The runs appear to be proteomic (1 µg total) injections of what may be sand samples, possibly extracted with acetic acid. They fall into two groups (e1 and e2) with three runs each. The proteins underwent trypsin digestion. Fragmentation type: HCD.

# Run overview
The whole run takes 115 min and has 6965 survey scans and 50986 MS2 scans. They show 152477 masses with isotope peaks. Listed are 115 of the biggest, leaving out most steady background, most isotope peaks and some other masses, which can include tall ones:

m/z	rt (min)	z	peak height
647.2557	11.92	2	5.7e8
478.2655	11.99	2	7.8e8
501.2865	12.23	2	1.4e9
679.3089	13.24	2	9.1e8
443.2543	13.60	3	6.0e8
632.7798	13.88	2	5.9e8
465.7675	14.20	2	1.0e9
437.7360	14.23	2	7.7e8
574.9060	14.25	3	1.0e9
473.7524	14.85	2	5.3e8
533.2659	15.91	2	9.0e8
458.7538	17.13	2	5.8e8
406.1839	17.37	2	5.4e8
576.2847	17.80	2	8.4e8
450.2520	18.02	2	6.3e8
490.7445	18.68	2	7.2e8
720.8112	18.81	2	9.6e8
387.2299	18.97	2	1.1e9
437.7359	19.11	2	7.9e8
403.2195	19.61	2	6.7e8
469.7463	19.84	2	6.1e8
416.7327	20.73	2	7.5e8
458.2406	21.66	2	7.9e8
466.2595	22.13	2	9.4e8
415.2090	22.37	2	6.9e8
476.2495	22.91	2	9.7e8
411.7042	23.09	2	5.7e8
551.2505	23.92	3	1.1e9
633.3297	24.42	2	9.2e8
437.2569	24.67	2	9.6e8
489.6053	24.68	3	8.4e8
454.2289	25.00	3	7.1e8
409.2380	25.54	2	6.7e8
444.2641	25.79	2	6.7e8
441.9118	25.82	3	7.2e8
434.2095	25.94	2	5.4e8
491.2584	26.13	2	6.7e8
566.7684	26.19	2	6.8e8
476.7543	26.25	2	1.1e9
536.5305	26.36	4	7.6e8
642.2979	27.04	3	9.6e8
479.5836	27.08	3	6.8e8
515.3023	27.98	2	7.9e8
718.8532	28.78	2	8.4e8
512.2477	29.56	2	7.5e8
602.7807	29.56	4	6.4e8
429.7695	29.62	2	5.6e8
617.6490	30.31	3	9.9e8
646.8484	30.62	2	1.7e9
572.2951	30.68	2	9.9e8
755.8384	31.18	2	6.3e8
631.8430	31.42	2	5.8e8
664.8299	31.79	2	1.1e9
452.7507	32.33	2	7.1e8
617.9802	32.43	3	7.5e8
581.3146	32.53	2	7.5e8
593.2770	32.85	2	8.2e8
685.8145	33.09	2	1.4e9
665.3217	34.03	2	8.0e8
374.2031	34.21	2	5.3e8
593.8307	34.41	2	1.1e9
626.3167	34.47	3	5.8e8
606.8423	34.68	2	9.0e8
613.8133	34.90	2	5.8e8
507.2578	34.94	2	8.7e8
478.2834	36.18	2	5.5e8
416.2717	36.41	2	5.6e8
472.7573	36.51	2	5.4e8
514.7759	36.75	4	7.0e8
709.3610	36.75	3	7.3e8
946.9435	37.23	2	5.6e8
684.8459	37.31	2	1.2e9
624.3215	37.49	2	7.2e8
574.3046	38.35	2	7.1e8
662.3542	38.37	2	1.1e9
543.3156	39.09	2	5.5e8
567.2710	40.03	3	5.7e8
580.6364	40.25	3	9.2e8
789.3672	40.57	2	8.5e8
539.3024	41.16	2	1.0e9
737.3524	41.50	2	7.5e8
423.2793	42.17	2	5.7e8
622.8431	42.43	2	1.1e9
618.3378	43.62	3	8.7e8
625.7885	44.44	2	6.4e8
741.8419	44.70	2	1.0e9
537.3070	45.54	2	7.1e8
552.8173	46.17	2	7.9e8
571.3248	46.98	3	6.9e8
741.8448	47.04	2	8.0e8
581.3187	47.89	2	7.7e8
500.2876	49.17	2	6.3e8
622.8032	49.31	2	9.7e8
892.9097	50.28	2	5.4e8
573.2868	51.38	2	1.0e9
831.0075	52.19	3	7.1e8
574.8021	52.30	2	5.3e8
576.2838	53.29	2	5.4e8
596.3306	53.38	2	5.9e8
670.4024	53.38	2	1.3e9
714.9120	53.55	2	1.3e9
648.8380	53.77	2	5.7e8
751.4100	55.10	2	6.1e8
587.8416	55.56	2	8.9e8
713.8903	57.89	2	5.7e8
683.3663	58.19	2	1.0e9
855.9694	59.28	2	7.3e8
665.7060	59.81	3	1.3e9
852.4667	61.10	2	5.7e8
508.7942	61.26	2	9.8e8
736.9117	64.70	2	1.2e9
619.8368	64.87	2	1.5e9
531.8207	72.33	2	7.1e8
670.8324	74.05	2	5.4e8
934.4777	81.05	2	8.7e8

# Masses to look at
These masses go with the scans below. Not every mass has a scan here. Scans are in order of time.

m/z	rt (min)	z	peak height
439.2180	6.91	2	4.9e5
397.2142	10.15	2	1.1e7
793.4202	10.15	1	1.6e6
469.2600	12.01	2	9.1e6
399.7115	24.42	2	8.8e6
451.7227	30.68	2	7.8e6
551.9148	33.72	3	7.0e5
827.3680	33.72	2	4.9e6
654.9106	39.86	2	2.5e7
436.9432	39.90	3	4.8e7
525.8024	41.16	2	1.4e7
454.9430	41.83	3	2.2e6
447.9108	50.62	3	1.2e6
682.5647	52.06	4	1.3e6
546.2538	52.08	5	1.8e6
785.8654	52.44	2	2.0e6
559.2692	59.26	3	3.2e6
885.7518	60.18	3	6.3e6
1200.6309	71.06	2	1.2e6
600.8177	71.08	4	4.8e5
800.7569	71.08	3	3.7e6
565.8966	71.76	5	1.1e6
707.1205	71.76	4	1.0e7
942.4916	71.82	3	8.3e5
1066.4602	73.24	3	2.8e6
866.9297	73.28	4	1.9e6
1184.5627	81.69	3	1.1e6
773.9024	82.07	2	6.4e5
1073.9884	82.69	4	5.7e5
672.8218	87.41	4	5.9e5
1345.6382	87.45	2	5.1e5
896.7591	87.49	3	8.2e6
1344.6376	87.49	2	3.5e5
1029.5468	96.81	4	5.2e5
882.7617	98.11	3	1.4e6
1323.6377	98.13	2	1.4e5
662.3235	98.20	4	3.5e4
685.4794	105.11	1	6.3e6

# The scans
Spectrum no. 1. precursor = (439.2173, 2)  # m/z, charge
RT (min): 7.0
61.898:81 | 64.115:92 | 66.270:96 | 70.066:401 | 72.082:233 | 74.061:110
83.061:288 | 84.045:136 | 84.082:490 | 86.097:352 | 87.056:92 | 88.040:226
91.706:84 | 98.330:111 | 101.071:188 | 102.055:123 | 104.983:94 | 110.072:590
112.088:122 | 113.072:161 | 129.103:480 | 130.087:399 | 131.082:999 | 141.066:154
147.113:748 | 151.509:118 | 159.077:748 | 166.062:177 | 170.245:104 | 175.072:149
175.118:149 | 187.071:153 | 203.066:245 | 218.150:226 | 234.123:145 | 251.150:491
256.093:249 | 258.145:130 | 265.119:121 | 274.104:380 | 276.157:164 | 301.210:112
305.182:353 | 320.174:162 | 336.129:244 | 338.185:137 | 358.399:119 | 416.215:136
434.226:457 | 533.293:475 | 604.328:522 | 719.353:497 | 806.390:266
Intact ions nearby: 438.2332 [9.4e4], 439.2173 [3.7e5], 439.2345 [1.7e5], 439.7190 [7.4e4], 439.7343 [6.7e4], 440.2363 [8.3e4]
Candidate peptides:
* ASDAVESAK	0.99
Fragment matches: a2 = 131.082, b2 = 159.077, y1 = 147.113, y6 = 604.328, y7 = 719.353, Imm-K-NH3 = 84.082, y1-H2O = 129.103, y5 = 533.293, y4 = 434.226, y1-NH3 = 130.087, b3 = 274.104, y3 = 305.182, y8 = 806.390, b3-H2O = 256.093, internal SD = 203.066, Imm-V = 72.082, Imm-D = 88.040, y2 = 218.150, b2-H2O = 141.066, internal DA = 187.071, internal SD-CO = 175.072, Imm-E-H2O = 84.045, y4-H2O = 416.215, y5-H2O++ = 258.145, Imm-E = 102.055

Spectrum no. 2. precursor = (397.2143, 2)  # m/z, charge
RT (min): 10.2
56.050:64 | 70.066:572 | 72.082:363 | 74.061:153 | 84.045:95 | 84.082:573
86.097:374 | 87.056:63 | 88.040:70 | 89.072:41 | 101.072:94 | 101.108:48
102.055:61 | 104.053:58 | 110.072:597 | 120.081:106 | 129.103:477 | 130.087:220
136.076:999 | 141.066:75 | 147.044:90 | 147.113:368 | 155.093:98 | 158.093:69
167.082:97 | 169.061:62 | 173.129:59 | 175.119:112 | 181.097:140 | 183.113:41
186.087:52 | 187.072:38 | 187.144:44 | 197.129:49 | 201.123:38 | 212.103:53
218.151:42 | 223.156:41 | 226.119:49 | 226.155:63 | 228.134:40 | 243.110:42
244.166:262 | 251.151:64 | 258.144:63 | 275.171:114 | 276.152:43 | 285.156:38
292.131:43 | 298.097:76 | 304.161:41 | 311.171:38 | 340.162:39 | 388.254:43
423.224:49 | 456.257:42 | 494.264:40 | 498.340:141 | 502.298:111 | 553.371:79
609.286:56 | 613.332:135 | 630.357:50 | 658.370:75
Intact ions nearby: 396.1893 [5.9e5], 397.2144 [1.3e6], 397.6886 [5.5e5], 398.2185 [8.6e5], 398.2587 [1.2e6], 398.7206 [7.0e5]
Candidate peptides:
* YQNLGAK	0.99
Fragment matches: Imm-Y = 136.076, Imm-K-NH3 = 84.082, y1-H2O = 129.103, Imm-L/I = 86.097, y1 = 147.113, y1-NH3 = 130.087, y6-NH3 = 613.332, y3 = 275.171, y5 = 502.298, Imm-Q-NH3 = 84.045, Imm-Q = 101.072, y3-NH3 = 258.144, Imm-N = 87.056, y6 = 630.357, Imm-K = 101.108, y4 = 388.254, b2 = 292.131, y2 = 218.151, internal NLG = 285.156, y2-NH3 = 201.123

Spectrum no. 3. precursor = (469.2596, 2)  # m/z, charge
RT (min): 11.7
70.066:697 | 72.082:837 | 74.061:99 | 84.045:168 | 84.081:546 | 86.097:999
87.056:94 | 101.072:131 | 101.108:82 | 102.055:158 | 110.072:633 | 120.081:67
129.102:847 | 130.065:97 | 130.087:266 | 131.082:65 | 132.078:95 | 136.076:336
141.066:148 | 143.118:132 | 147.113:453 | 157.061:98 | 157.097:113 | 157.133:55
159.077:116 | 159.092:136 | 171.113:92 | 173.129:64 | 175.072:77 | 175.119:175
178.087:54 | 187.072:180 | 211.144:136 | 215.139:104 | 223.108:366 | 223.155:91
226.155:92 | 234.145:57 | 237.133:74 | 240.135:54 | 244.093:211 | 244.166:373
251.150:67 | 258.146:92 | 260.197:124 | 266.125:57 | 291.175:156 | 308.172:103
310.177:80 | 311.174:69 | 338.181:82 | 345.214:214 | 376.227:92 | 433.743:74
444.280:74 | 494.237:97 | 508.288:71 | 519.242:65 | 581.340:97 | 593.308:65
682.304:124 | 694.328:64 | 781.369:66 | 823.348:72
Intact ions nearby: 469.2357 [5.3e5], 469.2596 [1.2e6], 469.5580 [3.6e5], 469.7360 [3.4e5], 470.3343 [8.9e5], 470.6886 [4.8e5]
Candidate peptides:
* ADGLHVTPK	0.99
Fragment matches: Imm-L/I = 86.097, y1-H2O = 129.102, Imm-V = 72.082, Imm-P = 70.066, Imm-H = 110.072, Imm-K-NH3 = 84.081, y1 = 147.113, y2 = 244.166, y1-NH3 = 130.087, y3 = 345.214, b3 = 244.093, b2 = 187.072, y5++ = 291.175, internal GL-CO = 143.118, a2 = 159.077, internal GLH = 308.172, Imm-T = 74.061, b5 = 494.237, y5 = 581.340, y2-H2O = 226.155, y7++ = 376.227, internal GL = 171.113, internal LH-CO = 223.155, Imm-K = 101.108, internal HVT = 338.181, y4 = 444.280, internal HV = 237.133, y8++ = 433.743, internal LH = 251.150, b6 = 593.308

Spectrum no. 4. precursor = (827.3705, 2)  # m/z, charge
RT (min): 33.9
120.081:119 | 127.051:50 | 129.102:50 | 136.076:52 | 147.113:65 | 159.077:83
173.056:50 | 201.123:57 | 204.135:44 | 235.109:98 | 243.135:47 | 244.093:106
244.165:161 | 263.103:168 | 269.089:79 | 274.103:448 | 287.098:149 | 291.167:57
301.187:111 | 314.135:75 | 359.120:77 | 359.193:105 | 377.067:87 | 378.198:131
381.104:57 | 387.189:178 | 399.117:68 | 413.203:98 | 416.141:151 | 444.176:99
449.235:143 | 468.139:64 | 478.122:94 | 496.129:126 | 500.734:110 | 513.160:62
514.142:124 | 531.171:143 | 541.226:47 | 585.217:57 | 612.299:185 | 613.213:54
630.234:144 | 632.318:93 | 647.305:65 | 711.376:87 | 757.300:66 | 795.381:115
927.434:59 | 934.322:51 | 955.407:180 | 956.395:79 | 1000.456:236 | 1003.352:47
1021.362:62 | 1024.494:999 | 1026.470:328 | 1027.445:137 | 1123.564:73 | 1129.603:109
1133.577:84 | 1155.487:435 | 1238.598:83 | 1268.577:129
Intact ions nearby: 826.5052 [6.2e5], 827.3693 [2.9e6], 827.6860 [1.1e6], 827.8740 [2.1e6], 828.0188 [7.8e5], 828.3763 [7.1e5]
Candidate peptides:
* N[Deamidated]GNEDVPSEVYASSGK	0.90
Fragment matches: y10 = 1024.494, y6 = 612.299, b4 = 416.141, b3 = 287.098, b6 = 630.234, b5 = 531.171, y5 = 449.235, y4 = 378.198, b5-NH3 = 514.142, internal VPSE = 413.203, y7 = 711.376, y12 = 1238.598, b3-H2O = 269.089, internal NED = 359.120, internal PSE = 314.135, y11 = 1123.564, b4-NH3 = 399.117, y1 = 147.113, internal PSEVYA = 647.305, b5-H2O = 513.160, y9 = 927.434, y3 = 291.167, b6-NH3 = 613.213, Imm-Y = 136.076, b2 = 173.056, y1-H2O = 129.102, y2 = 204.135

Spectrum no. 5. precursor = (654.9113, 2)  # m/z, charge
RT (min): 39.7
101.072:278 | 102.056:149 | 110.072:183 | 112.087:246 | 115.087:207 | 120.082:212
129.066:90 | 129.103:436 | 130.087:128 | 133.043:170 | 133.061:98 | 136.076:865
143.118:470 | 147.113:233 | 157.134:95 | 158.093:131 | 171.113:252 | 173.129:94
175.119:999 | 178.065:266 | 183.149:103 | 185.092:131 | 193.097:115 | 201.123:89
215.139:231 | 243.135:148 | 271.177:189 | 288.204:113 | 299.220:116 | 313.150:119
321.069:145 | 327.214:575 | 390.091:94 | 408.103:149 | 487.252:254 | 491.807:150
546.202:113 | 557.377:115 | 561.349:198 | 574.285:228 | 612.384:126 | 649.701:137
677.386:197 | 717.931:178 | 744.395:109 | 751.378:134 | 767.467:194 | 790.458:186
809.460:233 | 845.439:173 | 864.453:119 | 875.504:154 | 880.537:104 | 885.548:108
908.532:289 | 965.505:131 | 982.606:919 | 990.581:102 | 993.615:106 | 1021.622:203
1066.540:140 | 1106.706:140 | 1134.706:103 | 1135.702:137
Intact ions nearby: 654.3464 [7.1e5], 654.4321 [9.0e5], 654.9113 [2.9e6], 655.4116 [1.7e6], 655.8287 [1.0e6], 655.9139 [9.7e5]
Candidate peptides:
* GLRPSQIGVILR	0.99
Fragment matches: y1 = 175.119, y9 = 982.606, b3 = 327.214, a2 = 143.118, b9 = 908.532, Imm-Q = 101.072, b2 = 171.113, Imm-R-NH3 = 112.087, b8 = 809.460, b10 = 1021.622, y10-NH3++ = 561.349, y2-NH3 = 271.177, y9++ = 491.807, a11 = 1106.706, b11 M+1 = 1135.702, y1-NH3 = 158.093, internal PSQ = 313.150, a3 = 299.220, y5 = 557.377, y2 = 288.204, y8 = 885.548, a9 = 880.537, b11 = 1134.706

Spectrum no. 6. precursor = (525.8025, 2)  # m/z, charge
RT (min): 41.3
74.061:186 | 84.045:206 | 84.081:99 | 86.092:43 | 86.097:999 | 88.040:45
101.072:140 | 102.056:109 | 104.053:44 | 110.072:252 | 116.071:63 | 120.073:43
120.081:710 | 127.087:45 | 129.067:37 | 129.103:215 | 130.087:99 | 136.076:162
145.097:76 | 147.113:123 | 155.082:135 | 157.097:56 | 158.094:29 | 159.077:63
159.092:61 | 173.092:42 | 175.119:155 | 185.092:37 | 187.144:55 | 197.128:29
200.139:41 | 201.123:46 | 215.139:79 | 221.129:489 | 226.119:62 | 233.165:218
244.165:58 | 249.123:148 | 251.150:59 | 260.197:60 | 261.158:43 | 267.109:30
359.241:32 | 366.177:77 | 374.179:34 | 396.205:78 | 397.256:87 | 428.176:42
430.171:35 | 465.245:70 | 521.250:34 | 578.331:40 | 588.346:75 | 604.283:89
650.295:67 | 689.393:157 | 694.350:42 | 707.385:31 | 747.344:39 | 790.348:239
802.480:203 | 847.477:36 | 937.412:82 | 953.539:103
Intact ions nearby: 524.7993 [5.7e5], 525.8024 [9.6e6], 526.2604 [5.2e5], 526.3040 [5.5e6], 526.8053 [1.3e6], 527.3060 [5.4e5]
Candidate peptides:
* TFLTQTLAR	0.99
Fragment matches: Imm-L/I = 86.097, Imm-F = 120.081, a2 = 221.129, internal FL-CO = 233.165, Imm-Q-NH3 = 84.045, y7 = 802.480, a1 = 74.061, y6 = 689.393, y1 = 175.119, b2 = 249.123, Imm-Q = 101.072, internal LT = 215.139, y5 = 588.346, internal LT-CO = 187.144, internal FL = 261.158, y3 = 359.241, internal LT-H2O = 197.128, y1-NH3 = 158.094

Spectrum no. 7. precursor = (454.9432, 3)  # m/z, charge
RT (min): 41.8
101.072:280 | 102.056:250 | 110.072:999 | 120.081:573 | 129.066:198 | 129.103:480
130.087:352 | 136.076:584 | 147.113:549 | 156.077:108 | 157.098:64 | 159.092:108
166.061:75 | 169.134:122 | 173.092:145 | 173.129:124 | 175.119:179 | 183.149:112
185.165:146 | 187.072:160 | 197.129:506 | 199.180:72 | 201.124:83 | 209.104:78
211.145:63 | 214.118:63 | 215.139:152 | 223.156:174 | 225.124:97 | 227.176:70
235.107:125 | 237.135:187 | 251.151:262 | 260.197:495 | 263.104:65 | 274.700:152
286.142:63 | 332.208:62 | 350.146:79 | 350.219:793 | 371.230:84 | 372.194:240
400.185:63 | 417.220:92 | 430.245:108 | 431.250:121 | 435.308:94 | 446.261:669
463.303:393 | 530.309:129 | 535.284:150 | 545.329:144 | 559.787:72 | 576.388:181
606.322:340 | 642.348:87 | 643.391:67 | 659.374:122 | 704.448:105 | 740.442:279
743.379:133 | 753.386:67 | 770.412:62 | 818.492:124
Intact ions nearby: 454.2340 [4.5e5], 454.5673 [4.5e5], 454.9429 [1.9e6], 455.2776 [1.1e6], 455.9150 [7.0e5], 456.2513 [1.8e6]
Candidate peptides:
* LVHILQNVGELK	0.99
Fragment matches: Imm-H = 110.072, b3 = 350.219, y4 = 446.261, y1 = 147.113, y2 = 260.197, y1-H2O = 129.103, b4 = 463.303, y1-NH3 = 130.087, Imm-Q = 101.072, internal HI = 251.151, Imm-E = 102.056, internal VH = 237.135, b5 = 576.388, internal HI-CO = 223.156, internal GE = 187.072, a2 = 185.165, y5 = 545.329, b7 = 818.492, y6 = 659.374, b6 = 704.448, a4 = 435.308, y6-NH3 = 642.348, y3-H2O = 371.230, internal IL-CO = 199.180, internal IL = 227.176, internal VG = 157.098, internal VGE = 286.142, internal NVGE = 400.185, internal NV = 214.118, b3-H2O = 332.208, y7-NH3 = 770.412

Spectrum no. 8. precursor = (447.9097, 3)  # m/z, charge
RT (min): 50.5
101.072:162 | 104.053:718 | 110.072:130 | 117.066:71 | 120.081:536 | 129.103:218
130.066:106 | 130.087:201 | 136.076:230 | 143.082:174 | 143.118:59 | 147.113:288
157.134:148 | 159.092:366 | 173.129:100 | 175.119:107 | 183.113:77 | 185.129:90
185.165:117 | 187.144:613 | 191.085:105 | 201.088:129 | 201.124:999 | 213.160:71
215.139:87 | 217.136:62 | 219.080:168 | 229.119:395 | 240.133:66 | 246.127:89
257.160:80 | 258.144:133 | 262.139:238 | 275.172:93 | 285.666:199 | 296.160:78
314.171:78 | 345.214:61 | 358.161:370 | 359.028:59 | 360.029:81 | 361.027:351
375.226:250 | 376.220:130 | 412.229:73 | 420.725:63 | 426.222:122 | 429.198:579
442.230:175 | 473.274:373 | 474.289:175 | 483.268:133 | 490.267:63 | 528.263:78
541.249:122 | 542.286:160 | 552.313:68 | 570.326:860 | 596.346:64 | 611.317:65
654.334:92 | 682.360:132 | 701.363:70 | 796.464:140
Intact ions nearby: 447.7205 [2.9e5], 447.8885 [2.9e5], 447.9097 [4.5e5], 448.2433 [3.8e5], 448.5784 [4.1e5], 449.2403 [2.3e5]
Candidate peptides:
* DLEAIVMPPTQK	0.99
Fragment matches: a2 = 201.124, y5 = 570.326, Imm-M = 104.053, b4 = 429.198, b2 = 229.119, y4 = 473.274, b3 = 358.161, y1 = 147.113, y1-H2O = 129.103, y1-NH3 = 130.087, y5++ = 285.666, prec-NH3+++ = 442.230, Imm-Q = 101.072, b5 = 542.286, internal AI-CO = 157.134, y2-NH3 = 258.144, y3 = 376.220, internal EA = 201.088, internal IV-CO = 185.165, y2 = 275.172, internal AI = 185.129, y2-H2O = 257.160, internal PPT = 296.160, internal LEA = 314.171, internal IV = 213.160, y6 = 701.363, y5-H2O = 552.313

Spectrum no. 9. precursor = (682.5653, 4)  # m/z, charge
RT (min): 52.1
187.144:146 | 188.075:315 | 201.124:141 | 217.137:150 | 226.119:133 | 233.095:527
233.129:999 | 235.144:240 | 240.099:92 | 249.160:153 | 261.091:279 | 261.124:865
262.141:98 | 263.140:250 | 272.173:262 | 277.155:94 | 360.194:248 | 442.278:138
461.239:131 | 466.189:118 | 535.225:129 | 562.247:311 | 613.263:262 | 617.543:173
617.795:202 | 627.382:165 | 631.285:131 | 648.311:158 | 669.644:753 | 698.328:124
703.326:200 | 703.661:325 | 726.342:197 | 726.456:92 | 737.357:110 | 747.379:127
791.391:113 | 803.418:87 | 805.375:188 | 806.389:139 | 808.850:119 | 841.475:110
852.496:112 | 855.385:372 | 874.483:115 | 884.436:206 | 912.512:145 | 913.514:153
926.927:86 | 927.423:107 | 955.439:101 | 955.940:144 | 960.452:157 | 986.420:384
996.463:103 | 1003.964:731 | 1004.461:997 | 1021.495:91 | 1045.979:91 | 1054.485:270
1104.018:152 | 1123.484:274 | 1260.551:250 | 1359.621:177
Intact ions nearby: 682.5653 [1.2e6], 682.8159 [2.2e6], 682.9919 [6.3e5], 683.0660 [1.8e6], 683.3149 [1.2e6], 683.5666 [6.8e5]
Candidate peptides:
* MEPYVTPGNEHLVHHMEIFMC[Carbamidomethyl]R	0.99
Fragment matches: y16++ M+1 = 1004.461, y16+++ = 669.644, y16++ = 1003.964, a2 = 233.095, y7 = 986.420, y6 = 855.385, y17+++ M+1 = 703.661, y8++ = 562.247, b2 = 261.091, y8 = 1123.484, y17++ = 1054.485, y4 = 613.263, y9 = 1260.551, internal PYV = 360.194, y20++++ M+1 = 617.795, y17+++ = 703.326, y5 = 726.342, y12++ = 805.375, y10 = 1359.621, y20++++ = 617.543, internal PGNEHL = 648.311, y18++ = 1104.018, y15++ M+1 = 955.940, internal PYVT = 461.239, internal PGNEH = 535.225, y3 = 466.189, y14++ M+1 = 927.423, y15++ = 955.439, y17-NH3++ = 1045.979, y14++ = 926.927

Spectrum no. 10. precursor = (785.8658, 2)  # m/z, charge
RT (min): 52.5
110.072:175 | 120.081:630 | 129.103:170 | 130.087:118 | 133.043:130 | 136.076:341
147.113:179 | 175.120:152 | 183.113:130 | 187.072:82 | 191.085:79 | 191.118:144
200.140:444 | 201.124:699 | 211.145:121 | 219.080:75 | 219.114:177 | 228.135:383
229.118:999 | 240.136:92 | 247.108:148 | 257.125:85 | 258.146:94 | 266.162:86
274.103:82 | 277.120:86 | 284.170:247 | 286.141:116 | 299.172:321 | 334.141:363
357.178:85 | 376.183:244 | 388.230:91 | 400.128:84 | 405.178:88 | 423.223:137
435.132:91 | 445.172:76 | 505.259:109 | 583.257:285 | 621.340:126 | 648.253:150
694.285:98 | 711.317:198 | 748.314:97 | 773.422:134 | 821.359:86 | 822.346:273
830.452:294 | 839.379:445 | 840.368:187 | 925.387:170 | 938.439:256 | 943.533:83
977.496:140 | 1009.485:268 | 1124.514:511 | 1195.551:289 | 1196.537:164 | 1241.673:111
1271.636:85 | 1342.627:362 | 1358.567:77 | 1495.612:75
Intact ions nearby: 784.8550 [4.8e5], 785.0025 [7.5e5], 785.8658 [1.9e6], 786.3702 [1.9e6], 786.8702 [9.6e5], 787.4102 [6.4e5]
Candidate peptides:
* VEFADAVQQC[Carbamidomethyl]FEK	0.99
Fragment matches: b2 = 229.118, a2 = 201.124, Imm-F = 120.081, y9 = 1124.514, y6 = 839.379, internal VQ-CO = 200.140, internal VQ = 228.135, internal FAD = 334.141, y11 = 1342.627, internal AVQ = 299.172, y10 = 1195.551, y4 = 583.257, y6-NH3 = 822.346, y8 = 1009.485, y7 = 938.439, b3 = 376.183, y5 = 711.317, y1 = 147.113, internal FA = 219.114, y1-H2O = 129.103, internal FA-CO = 191.118, y3 = 423.223, Imm-C(cam) = 133.043, y1-NH3 = 130.087, internal DAV = 286.141, y5-NH3 = 694.285, y2-H2O = 258.146, internal FADA = 405.178, internal EF = 277.120, y6-H2O = 821.359, internal ADAV = 357.178, internal QQ = 257.125, internal AD = 187.072

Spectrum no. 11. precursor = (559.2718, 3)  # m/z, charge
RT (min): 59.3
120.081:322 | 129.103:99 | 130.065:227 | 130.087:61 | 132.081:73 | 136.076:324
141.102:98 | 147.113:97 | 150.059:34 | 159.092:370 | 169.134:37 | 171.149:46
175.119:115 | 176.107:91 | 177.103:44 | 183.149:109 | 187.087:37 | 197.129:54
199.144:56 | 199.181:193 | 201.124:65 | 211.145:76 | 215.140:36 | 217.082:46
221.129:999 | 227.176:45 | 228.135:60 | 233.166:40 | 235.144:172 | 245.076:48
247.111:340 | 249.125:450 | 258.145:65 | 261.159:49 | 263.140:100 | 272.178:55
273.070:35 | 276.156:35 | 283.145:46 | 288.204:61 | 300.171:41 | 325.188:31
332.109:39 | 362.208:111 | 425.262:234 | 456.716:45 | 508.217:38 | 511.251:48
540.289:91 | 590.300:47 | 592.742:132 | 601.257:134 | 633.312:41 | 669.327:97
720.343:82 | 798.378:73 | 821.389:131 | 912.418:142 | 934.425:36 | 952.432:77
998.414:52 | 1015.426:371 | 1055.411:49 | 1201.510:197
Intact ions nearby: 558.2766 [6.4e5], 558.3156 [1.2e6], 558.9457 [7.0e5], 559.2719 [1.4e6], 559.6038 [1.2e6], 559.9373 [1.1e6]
Candidate peptides:
* TFLIWCNEEDHLR	0.99
Fragment matches: a2 = 221.129, b2 = 249.125, y8 = 1015.426, Imm-W = 159.092, Imm-F = 120.081, y3 = 425.262, y9 = 1201.510, internal LI-CO = 199.181, y7 = 912.418, y9++ = 601.257, y9-NH3++ = 592.742, y1 = 175.119, b3 = 362.208, y5 = 669.327, y4 = 540.289, y6 = 798.378, y2 = 288.204, internal IW-CO = 272.178, internal FL = 261.159, internal ED = 245.076, internal ED-CO = 217.082, y7++ = 456.716, internal LI = 227.176, internal IW = 300.171, internal FL-CO = 233.166, y8++ = 508.217

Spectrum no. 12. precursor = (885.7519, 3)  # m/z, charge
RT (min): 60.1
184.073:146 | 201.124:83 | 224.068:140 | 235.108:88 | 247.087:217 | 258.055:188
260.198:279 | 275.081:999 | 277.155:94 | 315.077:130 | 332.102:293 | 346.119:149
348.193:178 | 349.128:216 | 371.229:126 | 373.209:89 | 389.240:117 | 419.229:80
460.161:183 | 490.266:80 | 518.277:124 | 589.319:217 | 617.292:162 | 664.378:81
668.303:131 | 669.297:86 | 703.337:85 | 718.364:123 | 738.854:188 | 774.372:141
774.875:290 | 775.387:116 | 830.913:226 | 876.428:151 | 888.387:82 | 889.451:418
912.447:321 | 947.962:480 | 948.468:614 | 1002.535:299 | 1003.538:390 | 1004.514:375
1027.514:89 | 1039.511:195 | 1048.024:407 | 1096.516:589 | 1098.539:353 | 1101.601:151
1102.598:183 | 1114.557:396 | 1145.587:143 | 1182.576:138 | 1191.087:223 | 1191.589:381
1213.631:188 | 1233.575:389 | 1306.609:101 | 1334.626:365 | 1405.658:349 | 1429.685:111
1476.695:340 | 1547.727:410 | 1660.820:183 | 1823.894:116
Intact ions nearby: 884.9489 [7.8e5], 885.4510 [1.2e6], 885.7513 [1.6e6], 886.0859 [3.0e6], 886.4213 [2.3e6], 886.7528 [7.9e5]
Candidate peptides:
* NC[Carbamidomethyl]GQTSLAYLAAATHGYSAEAEELK	0.99
Fragment matches: b2 = 275.081, y18++ M+1 = 948.468, y10 = 1096.516, y18++ = 947.962, y15 = 1547.727, y20++ = 1048.024, y11 = 1233.575, y23++ M+1 = 1191.589, y19++ = 1004.514, y12 = 1334.626, y21++ = 1098.539, y13 = 1405.658, y14 = 1476.695, y17++ = 912.447, b3 = 332.102, y2 = 260.198, y16++ = 830.913, y23++ = 1191.087, a2 = 247.087, y5 = 589.319, b2-NH3 = 258.055, y14++ = 738.854, y16 = 1660.820, b4 = 460.161, internal LAY = 348.193, y11++ = 617.292, y8 = 876.428, internal C[Carbamidomethyl]GQ = 346.119, y15++ = 774.372, y23-NH3++ = 1182.576, b3-NH3 = 315.077, y3-H2O = 371.229, y4 = 518.277, y6 = 718.364, y3 = 389.240, y17 = 1823.894, y22+++ = 775.387, internal YL = 277.155, internal TSLA = 373.209, internal AY = 235.108, y13++ = 703.337, internal SL = 201.124, internal AYLA = 419.229

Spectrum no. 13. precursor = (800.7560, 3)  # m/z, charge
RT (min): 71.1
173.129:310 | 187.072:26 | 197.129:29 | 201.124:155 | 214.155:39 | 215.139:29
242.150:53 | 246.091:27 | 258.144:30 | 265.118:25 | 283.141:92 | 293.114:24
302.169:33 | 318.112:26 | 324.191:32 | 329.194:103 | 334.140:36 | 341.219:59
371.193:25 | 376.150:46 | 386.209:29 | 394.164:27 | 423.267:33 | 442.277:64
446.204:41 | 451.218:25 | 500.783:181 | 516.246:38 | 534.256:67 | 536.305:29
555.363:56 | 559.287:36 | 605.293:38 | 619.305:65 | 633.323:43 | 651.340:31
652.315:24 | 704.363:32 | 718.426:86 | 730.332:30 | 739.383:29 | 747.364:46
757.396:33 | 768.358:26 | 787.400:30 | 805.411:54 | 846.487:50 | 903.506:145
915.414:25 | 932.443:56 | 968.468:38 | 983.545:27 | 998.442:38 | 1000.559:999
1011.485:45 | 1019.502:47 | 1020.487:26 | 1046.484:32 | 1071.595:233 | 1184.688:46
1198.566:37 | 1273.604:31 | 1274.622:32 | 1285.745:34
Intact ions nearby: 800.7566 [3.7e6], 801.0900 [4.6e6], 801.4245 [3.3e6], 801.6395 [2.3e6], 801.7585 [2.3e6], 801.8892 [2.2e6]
Candidate peptides:
* TVTSYVATYETLAPGQYLLGPR	0.99
Fragment matches: y9 = 1000.559, a2 = 173.129, y10 = 1071.595, y9++ = 500.783, b2 = 201.124, y8 = 903.506, y3 = 329.194, internal PGQ = 283.141, y6 = 718.426, b5-H2O = 534.256, y4 = 442.277, y5 = 555.363, b8-H2O = 805.411, y7 = 846.487, y11 = 1184.688, internal TYE-H2O = 376.150, b6-H2O = 633.323, internal PGQY = 446.204, b9-H2O = 968.468, b11-H2O = 1198.566, internal PGQYL = 559.287, b3 = 302.169, b7-H2O = 704.363, b6 = 651.340, internal TL-H2O = 197.129, y10++ = 536.305, internal TL = 215.139, internal TYE = 394.164, b4-H2O = 371.193, internal VTSY = 451.218, internal TY = 265.118, internal YE = 293.114

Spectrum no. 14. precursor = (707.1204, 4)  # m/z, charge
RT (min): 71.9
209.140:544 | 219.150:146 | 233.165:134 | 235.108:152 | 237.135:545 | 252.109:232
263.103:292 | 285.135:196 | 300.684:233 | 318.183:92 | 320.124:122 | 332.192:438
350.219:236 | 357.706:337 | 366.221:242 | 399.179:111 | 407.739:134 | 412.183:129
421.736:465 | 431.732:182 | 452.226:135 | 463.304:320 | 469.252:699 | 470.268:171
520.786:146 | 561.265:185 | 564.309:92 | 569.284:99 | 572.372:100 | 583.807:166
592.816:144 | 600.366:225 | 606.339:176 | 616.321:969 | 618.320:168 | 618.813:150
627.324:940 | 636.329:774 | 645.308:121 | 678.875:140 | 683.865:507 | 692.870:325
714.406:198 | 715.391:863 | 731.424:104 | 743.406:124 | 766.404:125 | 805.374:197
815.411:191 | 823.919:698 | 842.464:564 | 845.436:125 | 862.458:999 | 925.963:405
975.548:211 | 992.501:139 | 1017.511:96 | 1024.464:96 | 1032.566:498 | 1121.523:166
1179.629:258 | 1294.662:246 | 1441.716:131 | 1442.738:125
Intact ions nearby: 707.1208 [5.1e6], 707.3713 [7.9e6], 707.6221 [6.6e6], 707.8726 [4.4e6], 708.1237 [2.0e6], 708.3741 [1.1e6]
Candidate peptides:
* HVLIHNQPTSGSLFDFGLFVFHNAK	0.99
Fragment matches: y7 = 862.458, y5 = 616.321, b12-H2O++ = 627.324, y6 = 715.391, b12++ = 636.329, y4 = 469.252, b15++ = 823.919, b7 = 842.464, b2 = 237.135, a2 = 209.140, b13-H2O++ = 683.865, y9 = 1032.566, b7++ = 421.736, y3 = 332.192, b17++ = 925.963, b6++ = 357.706, b13++ = 692.870, b4 = 463.304, internal FD = 263.103, y10 = 1179.629, y11 = 1294.662, b3 = 350.219, b5++ = 300.684, internal HN = 252.109, b5 = 600.366, y8 = 975.548, b6 = 714.406, internal FH = 285.135, b15-NH3++ = 815.411, y7++ = 431.732, b11-H2O++ = 583.807, internal FD-CO = 235.108, b9++ = 520.786, b11++ = 592.816, y18++ = 992.501, y4-NH3 = 452.226, y12 = 1441.716, y7-NH3 = 845.436, b14++ = 766.404, internal DFG = 320.124, internal FHN = 399.179, internal FGL = 318.183

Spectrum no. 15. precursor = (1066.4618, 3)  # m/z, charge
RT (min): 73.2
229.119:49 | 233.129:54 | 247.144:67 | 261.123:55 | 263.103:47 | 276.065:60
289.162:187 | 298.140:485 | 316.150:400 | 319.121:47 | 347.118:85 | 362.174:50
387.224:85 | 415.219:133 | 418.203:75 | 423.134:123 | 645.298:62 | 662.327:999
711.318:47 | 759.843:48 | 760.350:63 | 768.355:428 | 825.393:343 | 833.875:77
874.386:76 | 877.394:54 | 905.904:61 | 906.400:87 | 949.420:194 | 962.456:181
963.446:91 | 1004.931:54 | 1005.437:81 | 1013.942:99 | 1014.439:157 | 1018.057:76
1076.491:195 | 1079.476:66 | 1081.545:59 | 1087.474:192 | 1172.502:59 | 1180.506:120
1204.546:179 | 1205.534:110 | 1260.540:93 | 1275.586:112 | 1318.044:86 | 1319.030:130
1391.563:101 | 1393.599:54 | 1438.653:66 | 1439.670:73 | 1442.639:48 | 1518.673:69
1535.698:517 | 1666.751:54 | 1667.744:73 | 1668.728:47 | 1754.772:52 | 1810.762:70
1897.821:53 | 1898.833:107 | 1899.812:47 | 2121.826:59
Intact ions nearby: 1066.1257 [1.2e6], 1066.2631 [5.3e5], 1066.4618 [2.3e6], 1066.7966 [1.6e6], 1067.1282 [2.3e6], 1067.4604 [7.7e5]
Candidate peptides:
* VSEVFDC[Carbamidomethyl]WFESGSMPYAQNHYPFENR via the M+1 peak	0.99
Fragment matches: y5 = 662.327, y12 = 1535.698, b3-H2O = 298.140, y12++ = 768.355, b3 = 316.150, y6 = 825.393, y8 = 1076.491, y16++ = 949.420, y18++ = 1087.474, y2 = 289.162, y7 = 962.456, y9 = 1204.546, y17++ M+1 = 1014.439, b4 = 415.219, internal FDC[Carbamidomethyl] = 423.134, y19++ = 1180.506, y10 = 1275.586, y16 M+1 = 1898.833, y22++ = 1391.563, y17++ = 1013.942, y20++ = 1260.540, y15++ M+1 = 906.400, y21++ = 1318.044, a4 = 387.224, internal C[Carbamidomethyl]W = 347.118, y17-NH3++ = 1005.437, y13++ = 833.875, y3 = 418.203, y13 M+1 = 1667.744, y12-NH3 = 1518.673, internal VF = 247.144, y11 = 1438.653, y12-NH3++ M+1 = 760.350, y5-NH3 = 645.298, y15++ = 905.904, internal DC[Carbamidomethyl] = 276.065, internal PY = 261.123, y17-H2O++ = 1004.931, y14++ = 877.394, y13 = 1666.751, internal PY-CO = 233.129, y16 = 1897.821, internal VFD = 362.174, internal EV = 229.119, y12-NH3++ = 759.843, internal FD = 263.103, y11-NH3++ = 711.318, internal C[Carbamidomethyl]W-CO = 319.121

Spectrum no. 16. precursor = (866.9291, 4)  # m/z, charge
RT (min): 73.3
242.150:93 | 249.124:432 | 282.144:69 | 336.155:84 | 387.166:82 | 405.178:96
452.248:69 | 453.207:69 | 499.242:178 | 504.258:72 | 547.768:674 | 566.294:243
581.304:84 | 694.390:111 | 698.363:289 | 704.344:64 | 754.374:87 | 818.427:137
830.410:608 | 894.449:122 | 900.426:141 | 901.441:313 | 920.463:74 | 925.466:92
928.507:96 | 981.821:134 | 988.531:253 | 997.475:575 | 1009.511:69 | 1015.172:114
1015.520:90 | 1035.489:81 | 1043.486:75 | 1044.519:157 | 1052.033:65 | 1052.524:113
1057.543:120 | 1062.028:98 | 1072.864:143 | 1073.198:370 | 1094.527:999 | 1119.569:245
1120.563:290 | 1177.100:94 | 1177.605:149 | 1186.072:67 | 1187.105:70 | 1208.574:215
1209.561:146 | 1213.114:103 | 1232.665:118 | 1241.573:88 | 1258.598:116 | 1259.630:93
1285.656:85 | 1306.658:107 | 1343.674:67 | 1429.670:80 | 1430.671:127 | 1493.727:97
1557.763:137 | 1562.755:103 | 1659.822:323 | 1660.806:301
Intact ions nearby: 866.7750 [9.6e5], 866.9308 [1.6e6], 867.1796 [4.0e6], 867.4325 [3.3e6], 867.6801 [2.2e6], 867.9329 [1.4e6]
Candidate peptides:
* TFSSVGEFWALHDSIKPPSGLNPPSDYNVFR	0.90
Fragment matches: y9 = 1094.527, y9++ = 547.768, y15++ = 830.410, y8 = 997.475, b2 = 249.124, y29+++ M+1 = 1073.198, y15 = 1659.822, y20++ = 1120.563, y5 = 698.363, internal PPSGLN = 566.294, y10 = 1208.574, y8++ = 499.242, y21++ M+1 = 1177.605, y29+++ = 1072.864, y7 = 900.426, y26+++ = 981.821, y14 = 1562.755, b4-H2O = 405.178, y21++ = 1177.100, b3 = 336.155, internal LHDS = 453.207, internal PPS = 282.144, internal PPSGL = 452.248, y19++ = 1052.033

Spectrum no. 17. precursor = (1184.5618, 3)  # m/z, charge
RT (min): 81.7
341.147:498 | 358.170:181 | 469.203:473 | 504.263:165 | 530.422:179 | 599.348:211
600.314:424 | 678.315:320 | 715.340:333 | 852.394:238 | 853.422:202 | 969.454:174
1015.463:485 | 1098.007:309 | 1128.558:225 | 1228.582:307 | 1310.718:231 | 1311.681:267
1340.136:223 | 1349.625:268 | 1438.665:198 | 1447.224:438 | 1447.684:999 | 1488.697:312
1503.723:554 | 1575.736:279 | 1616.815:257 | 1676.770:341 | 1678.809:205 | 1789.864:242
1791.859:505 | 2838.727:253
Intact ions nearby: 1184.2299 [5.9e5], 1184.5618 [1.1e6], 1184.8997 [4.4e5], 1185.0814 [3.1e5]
Candidate peptides:
* TSPNEQPVGWFLTTSDITSSC[Carbamidomethyl]LIYHDYYVR via the M+2 peak	0.75
* TSPN[Deamidated]EQPVGWFLTTSDITSSC[Carbamidomethyl]LIYHDYYVR via the M+1 peak	0.15
Fragment matches (first sequence): internal PNE = 341.147, y7 = 1015.463, internal PNEQ = 469.203, y24++ = 1447.224, y4 = 600.314, y13 = 1676.770, y5 = 715.340, y11 = 1488.697, y12 = 1575.736, y14 = 1789.864, y6 = 852.394, y8 = 1128.558, y22-H2O++ = 1340.136, b8 = 853.422, y24-NH3++ = 1438.665, y5++ = 358.170, internal GWFL = 504.263

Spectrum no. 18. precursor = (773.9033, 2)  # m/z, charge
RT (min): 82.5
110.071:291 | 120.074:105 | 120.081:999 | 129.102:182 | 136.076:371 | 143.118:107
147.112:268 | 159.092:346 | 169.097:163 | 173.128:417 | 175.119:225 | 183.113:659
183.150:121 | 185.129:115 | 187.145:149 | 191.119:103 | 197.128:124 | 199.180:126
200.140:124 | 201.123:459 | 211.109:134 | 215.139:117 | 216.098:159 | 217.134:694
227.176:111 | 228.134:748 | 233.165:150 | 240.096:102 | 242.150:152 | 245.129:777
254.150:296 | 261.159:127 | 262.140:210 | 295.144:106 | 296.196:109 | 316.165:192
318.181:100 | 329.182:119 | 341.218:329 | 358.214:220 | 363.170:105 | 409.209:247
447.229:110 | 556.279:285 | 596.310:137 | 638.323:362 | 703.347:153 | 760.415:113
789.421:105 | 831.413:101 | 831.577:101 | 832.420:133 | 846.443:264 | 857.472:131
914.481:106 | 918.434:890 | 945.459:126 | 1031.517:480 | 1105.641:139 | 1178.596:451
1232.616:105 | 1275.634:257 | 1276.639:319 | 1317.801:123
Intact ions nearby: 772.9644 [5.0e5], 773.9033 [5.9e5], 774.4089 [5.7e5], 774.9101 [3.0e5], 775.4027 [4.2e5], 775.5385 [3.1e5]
Candidate peptides:
* LSAPFISQFFFDK	0.99
Fragment matches: Imm-F = 120.081, y7 = 918.434, internal PF = 245.129, internal PF-CO = 217.134, b2-H2O = 183.113, y8 = 1031.517, b2 = 201.123, y9 = 1178.596, a2 = 173.128, y10++ = 638.323, y10 M+1 = 1276.639, b3-H2O = 254.150, y4 = 556.279, y1 = 147.112, y10 = 1275.634, y3 = 409.209, internal PFI = 358.214, y2 = 262.140, internal APF = 316.165, y1-H2O = 129.102, internal AP = 169.097, internal SQ = 216.098, y5 = 703.347, internal FI-CO = 233.165, internal FI = 261.159, internal ISQ = 329.182, internal FF = 295.144, y6 = 831.413

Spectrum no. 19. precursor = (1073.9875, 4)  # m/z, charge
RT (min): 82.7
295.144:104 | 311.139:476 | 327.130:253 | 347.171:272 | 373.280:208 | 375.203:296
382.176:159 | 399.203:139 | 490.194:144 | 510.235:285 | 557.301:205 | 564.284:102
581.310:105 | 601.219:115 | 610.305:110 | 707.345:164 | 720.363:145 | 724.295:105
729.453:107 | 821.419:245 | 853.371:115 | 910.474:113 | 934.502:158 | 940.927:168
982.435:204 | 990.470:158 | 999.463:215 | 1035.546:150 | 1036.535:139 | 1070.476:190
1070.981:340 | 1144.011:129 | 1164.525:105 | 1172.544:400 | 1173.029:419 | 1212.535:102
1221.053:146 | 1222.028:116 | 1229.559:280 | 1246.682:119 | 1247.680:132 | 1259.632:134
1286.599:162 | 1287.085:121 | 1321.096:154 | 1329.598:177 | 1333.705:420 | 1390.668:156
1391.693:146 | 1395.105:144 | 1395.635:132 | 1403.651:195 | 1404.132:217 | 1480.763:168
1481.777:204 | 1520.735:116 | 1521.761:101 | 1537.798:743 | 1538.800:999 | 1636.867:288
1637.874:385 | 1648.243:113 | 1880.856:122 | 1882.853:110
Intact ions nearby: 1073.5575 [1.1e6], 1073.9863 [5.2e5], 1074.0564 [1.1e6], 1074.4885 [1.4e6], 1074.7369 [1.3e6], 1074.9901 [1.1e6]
Candidate peptides:
* NIFFNAYEPDNYFSLNGFC[Carbamidomethyl]VNNDFMSHTLTYSSHVK	0.90
Fragment matches: y20++ = 1172.544, y18++ M+1 = 1070.981, b3 = 375.203, y21++ = 1229.559, internal PDN = 327.130, y7 = 821.419, b8 = 999.463, y5 = 557.301, b8-NH3 = 982.435, y18++ = 1070.476, y23++ = 1329.598, y16++ = 940.927, b6 = 707.345, y17++ = 990.470, y8 = 934.502, y12 = 1390.668, y23-NH3++ = 1321.096, y9 = 1035.546, y21-NH3++ = 1221.053, y6 = 720.363, internal PDNY = 490.194, y11 = 1259.632, y19++ = 1144.011, y16 = 1880.856, y13-NH3 = 1520.735, internal PDNYFS = 724.295
Likely also present: YFAQVGFSQQNFEQVILK/2 at m/z 1073.55, with b2 = 311.139, y3 = 373.280, b3 = 382.176, b4 = 510.235, y6 = 729.453, y10 = 1246.682, y11 = 1333.705, y13 = 1537.798, y14 = 1636.867

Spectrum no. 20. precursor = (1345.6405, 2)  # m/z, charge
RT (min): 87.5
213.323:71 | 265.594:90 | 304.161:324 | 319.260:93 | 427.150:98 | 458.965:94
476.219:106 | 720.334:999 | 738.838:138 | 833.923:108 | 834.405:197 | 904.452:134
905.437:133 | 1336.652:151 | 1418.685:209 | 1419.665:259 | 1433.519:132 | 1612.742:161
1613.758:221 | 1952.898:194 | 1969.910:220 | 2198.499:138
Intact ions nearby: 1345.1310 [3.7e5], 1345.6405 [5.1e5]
Candidate peptides:
* EAEDLLEYLGHGGDWVAIPFGDER via the M+2 peak	0.90
Fragment matches: y6 = 720.334, y2 = 304.161, y15 M+1 = 1613.758, y13 = 1418.685, y15 = 1612.742, y8 = 904.452, y4 = 476.219, b4-H2O = 427.150

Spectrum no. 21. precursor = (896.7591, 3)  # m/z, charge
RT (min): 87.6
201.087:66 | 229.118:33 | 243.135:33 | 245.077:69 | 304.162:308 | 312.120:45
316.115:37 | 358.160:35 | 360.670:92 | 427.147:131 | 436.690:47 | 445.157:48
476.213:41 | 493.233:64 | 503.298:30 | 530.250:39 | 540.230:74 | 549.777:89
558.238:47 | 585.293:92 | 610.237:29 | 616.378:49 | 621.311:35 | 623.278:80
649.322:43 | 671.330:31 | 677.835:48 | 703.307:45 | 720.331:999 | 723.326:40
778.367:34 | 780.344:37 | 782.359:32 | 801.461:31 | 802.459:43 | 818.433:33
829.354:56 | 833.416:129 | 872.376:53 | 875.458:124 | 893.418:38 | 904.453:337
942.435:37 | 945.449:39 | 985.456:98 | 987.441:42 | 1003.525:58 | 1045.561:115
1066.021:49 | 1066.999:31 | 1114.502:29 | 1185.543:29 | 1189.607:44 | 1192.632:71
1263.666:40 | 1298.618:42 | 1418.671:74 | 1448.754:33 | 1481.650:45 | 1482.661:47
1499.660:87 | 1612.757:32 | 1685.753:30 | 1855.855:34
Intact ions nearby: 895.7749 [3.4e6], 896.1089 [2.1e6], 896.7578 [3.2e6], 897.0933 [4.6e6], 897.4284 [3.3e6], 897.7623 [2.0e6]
Candidate peptides:
* EAEDLLEYLGHGGDWVAIPFGDER	0.99
Fragment matches: y6 = 720.331, y8 = 904.453, y2 = 304.162, b4-H2O = 427.147, y7 = 833.416, y6++ = 360.670, b14 = 1499.660, y5 = 623.278, y13 = 1418.671, b5-H2O = 540.230, internal ED = 245.077, b2 = 201.087, y9 = 1003.525, y19++ = 1066.021, b4 = 445.157, b14-H2O M+1 = 1482.661, b5 = 558.238, y6-NH3 = 703.307, b14-H2O = 1481.650, b3-H2O = 312.120, y10 = 1189.607, y4 = 476.213, a5 = 530.250, internal AED = 316.115, internal EDL = 358.160, b17 = 1855.855, y14++ = 778.367, internal LE = 243.135, internal DL = 229.118, y15 = 1612.757, b7-H2O = 782.359, b6 = 671.330, b15 = 1685.753

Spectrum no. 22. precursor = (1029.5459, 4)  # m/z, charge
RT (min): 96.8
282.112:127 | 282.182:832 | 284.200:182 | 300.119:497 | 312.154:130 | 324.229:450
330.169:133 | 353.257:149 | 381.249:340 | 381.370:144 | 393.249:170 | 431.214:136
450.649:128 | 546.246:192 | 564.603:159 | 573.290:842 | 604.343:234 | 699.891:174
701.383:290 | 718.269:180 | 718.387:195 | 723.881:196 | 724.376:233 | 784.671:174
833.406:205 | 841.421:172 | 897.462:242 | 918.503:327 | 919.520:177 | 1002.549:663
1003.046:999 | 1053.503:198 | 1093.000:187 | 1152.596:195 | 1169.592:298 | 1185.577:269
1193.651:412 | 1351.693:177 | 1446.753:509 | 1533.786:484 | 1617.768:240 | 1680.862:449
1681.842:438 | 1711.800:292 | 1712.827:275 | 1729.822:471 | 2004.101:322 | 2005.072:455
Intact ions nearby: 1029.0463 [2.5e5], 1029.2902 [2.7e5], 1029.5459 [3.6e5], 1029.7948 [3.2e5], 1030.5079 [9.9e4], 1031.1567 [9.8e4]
Candidate peptides:
* DTTLDLFGTVEHGETIPLAVPLLFSPSGDIYLKPVDDK via the M+2 peak	0.90
Fragment matches: y18++ M+1 = 1003.046, y5 = 573.290, internal PLA = 282.182, y18++ = 1002.549, y13 = 1446.753, b3-H2O = 300.119, y14 = 1533.786, b16 = 1729.822, internal IPL = 324.229, y15 = 1680.862, internal PLAV = 381.249, y18 = 2004.101, b16-H2O = 1711.800, y6 = 701.383, y16++ = 897.462, y13++ M+1 = 724.376, y13++ = 723.881, b5 = 546.246, internal LAV = 284.200, b4 = 431.214, internal TLD = 330.169

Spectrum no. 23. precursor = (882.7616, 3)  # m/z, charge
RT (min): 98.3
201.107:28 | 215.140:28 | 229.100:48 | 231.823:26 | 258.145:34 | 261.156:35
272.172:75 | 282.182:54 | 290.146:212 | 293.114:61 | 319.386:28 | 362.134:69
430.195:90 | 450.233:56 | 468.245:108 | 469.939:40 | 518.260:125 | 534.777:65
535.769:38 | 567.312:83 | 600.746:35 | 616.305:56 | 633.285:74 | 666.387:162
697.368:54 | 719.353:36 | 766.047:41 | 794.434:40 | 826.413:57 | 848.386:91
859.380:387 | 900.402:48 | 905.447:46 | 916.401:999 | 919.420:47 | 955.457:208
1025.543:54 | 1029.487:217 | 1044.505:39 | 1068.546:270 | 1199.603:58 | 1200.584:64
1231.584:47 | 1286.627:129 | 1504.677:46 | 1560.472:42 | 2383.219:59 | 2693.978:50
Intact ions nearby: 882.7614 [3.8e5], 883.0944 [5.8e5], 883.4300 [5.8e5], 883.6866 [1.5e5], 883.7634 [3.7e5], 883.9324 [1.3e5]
Candidate peptides:
* PALADVVC[Carbamidomethyl]EIYESGLLGPEDLDDR	0.99
Fragment matches: y8 = 916.401, y7 = 859.380, b10 = 1068.546, y9 = 1029.487, y2 = 290.146, b9 = 955.457, b7 = 666.387, y12 = 1286.627, y4 = 518.260, b5 = 468.245, y7++ = 430.195, b6 = 567.312, y5 = 633.285, internal YE = 293.114, y11 = 1199.603, b8 = 826.413, b5-H2O = 450.233, b3 = 282.182, internal SGL = 258.145

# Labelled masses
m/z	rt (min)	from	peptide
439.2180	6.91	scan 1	ASDAVESAK
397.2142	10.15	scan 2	YQNLGAK
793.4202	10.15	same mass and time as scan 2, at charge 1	YQNLGAK
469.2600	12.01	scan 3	ADGLHVTPK
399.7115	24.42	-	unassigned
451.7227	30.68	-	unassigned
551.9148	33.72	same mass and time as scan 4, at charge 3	N[Deamidated]GNEDVPSEVYASSGK
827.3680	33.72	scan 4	N[Deamidated]GNEDVPSEVYASSGK
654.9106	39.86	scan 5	GLRPSQIGVILR
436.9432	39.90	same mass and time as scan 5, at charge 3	GLRPSQIGVILR
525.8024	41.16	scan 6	TFLTQTLAR
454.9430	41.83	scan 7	LVHILQNVGELK
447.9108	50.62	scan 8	DLEAIVMPPTQK
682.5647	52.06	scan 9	MEPYVTPGNEHLVHHMEIFMC[Carbamidomethyl]R
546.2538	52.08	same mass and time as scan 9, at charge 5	MEPYVTPGNEHLVHHMEIFMC[Carbamidomethyl]R
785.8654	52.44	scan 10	VEFADAVQQC[Carbamidomethyl]FEK
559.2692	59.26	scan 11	TFLIWCNEEDHLR
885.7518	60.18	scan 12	NC[Carbamidomethyl]GQTSLAYLAAATHGYSAEAEELK
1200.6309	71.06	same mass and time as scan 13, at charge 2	TVTSYVATYETLAPGQYLLGPR
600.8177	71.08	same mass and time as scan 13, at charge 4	TVTSYVATYETLAPGQYLLGPR
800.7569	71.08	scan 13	TVTSYVATYETLAPGQYLLGPR
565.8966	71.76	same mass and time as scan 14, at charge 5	HVLIHNQPTSGSLFDFGLFVFHNAK
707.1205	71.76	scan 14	HVLIHNQPTSGSLFDFGLFVFHNAK
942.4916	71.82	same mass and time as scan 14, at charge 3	HVLIHNQPTSGSLFDFGLFVFHNAK
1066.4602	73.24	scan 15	VSEVFDC[Carbamidomethyl]WFESGSMPYAQNHYPFENR via the M+1 peak
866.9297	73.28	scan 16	TFSSVGEFWALHDSIKPPSGLNPPSDYNVFR
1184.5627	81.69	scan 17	TSPNEQPVGWFLTTSDITSSC[Carbamidomethyl]LIYHDYYVR via the M+2 peak (uncertain)
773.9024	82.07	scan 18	LSAPFISQFFFDK
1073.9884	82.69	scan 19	NIFFNAYEPDNYFSLNGFC[Carbamidomethyl]VNNDFMSHTLTYSSHVK
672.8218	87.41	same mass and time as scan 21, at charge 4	EAEDLLEYLGHGGDWVAIPFGDER
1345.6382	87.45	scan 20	EAEDLLEYLGHGGDWVAIPFGDER via the M+2 peak
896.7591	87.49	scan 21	EAEDLLEYLGHGGDWVAIPFGDER
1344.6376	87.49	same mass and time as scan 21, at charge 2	EAEDLLEYLGHGGDWVAIPFGDER
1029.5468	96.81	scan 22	DTTLDLFGTVEHGETIPLAVPLLFSPSGDIYLKPVDDK via the M+2 peak
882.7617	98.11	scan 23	PALADVVC[Carbamidomethyl]EIYESGLLGPEDLDDR
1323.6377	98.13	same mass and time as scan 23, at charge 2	PALADVVC[Carbamidomethyl]EIYESGLLGPEDLDDR
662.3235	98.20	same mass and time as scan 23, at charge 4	PALADVVC[Carbamidomethyl]EIYESGLLGPEDLDDR
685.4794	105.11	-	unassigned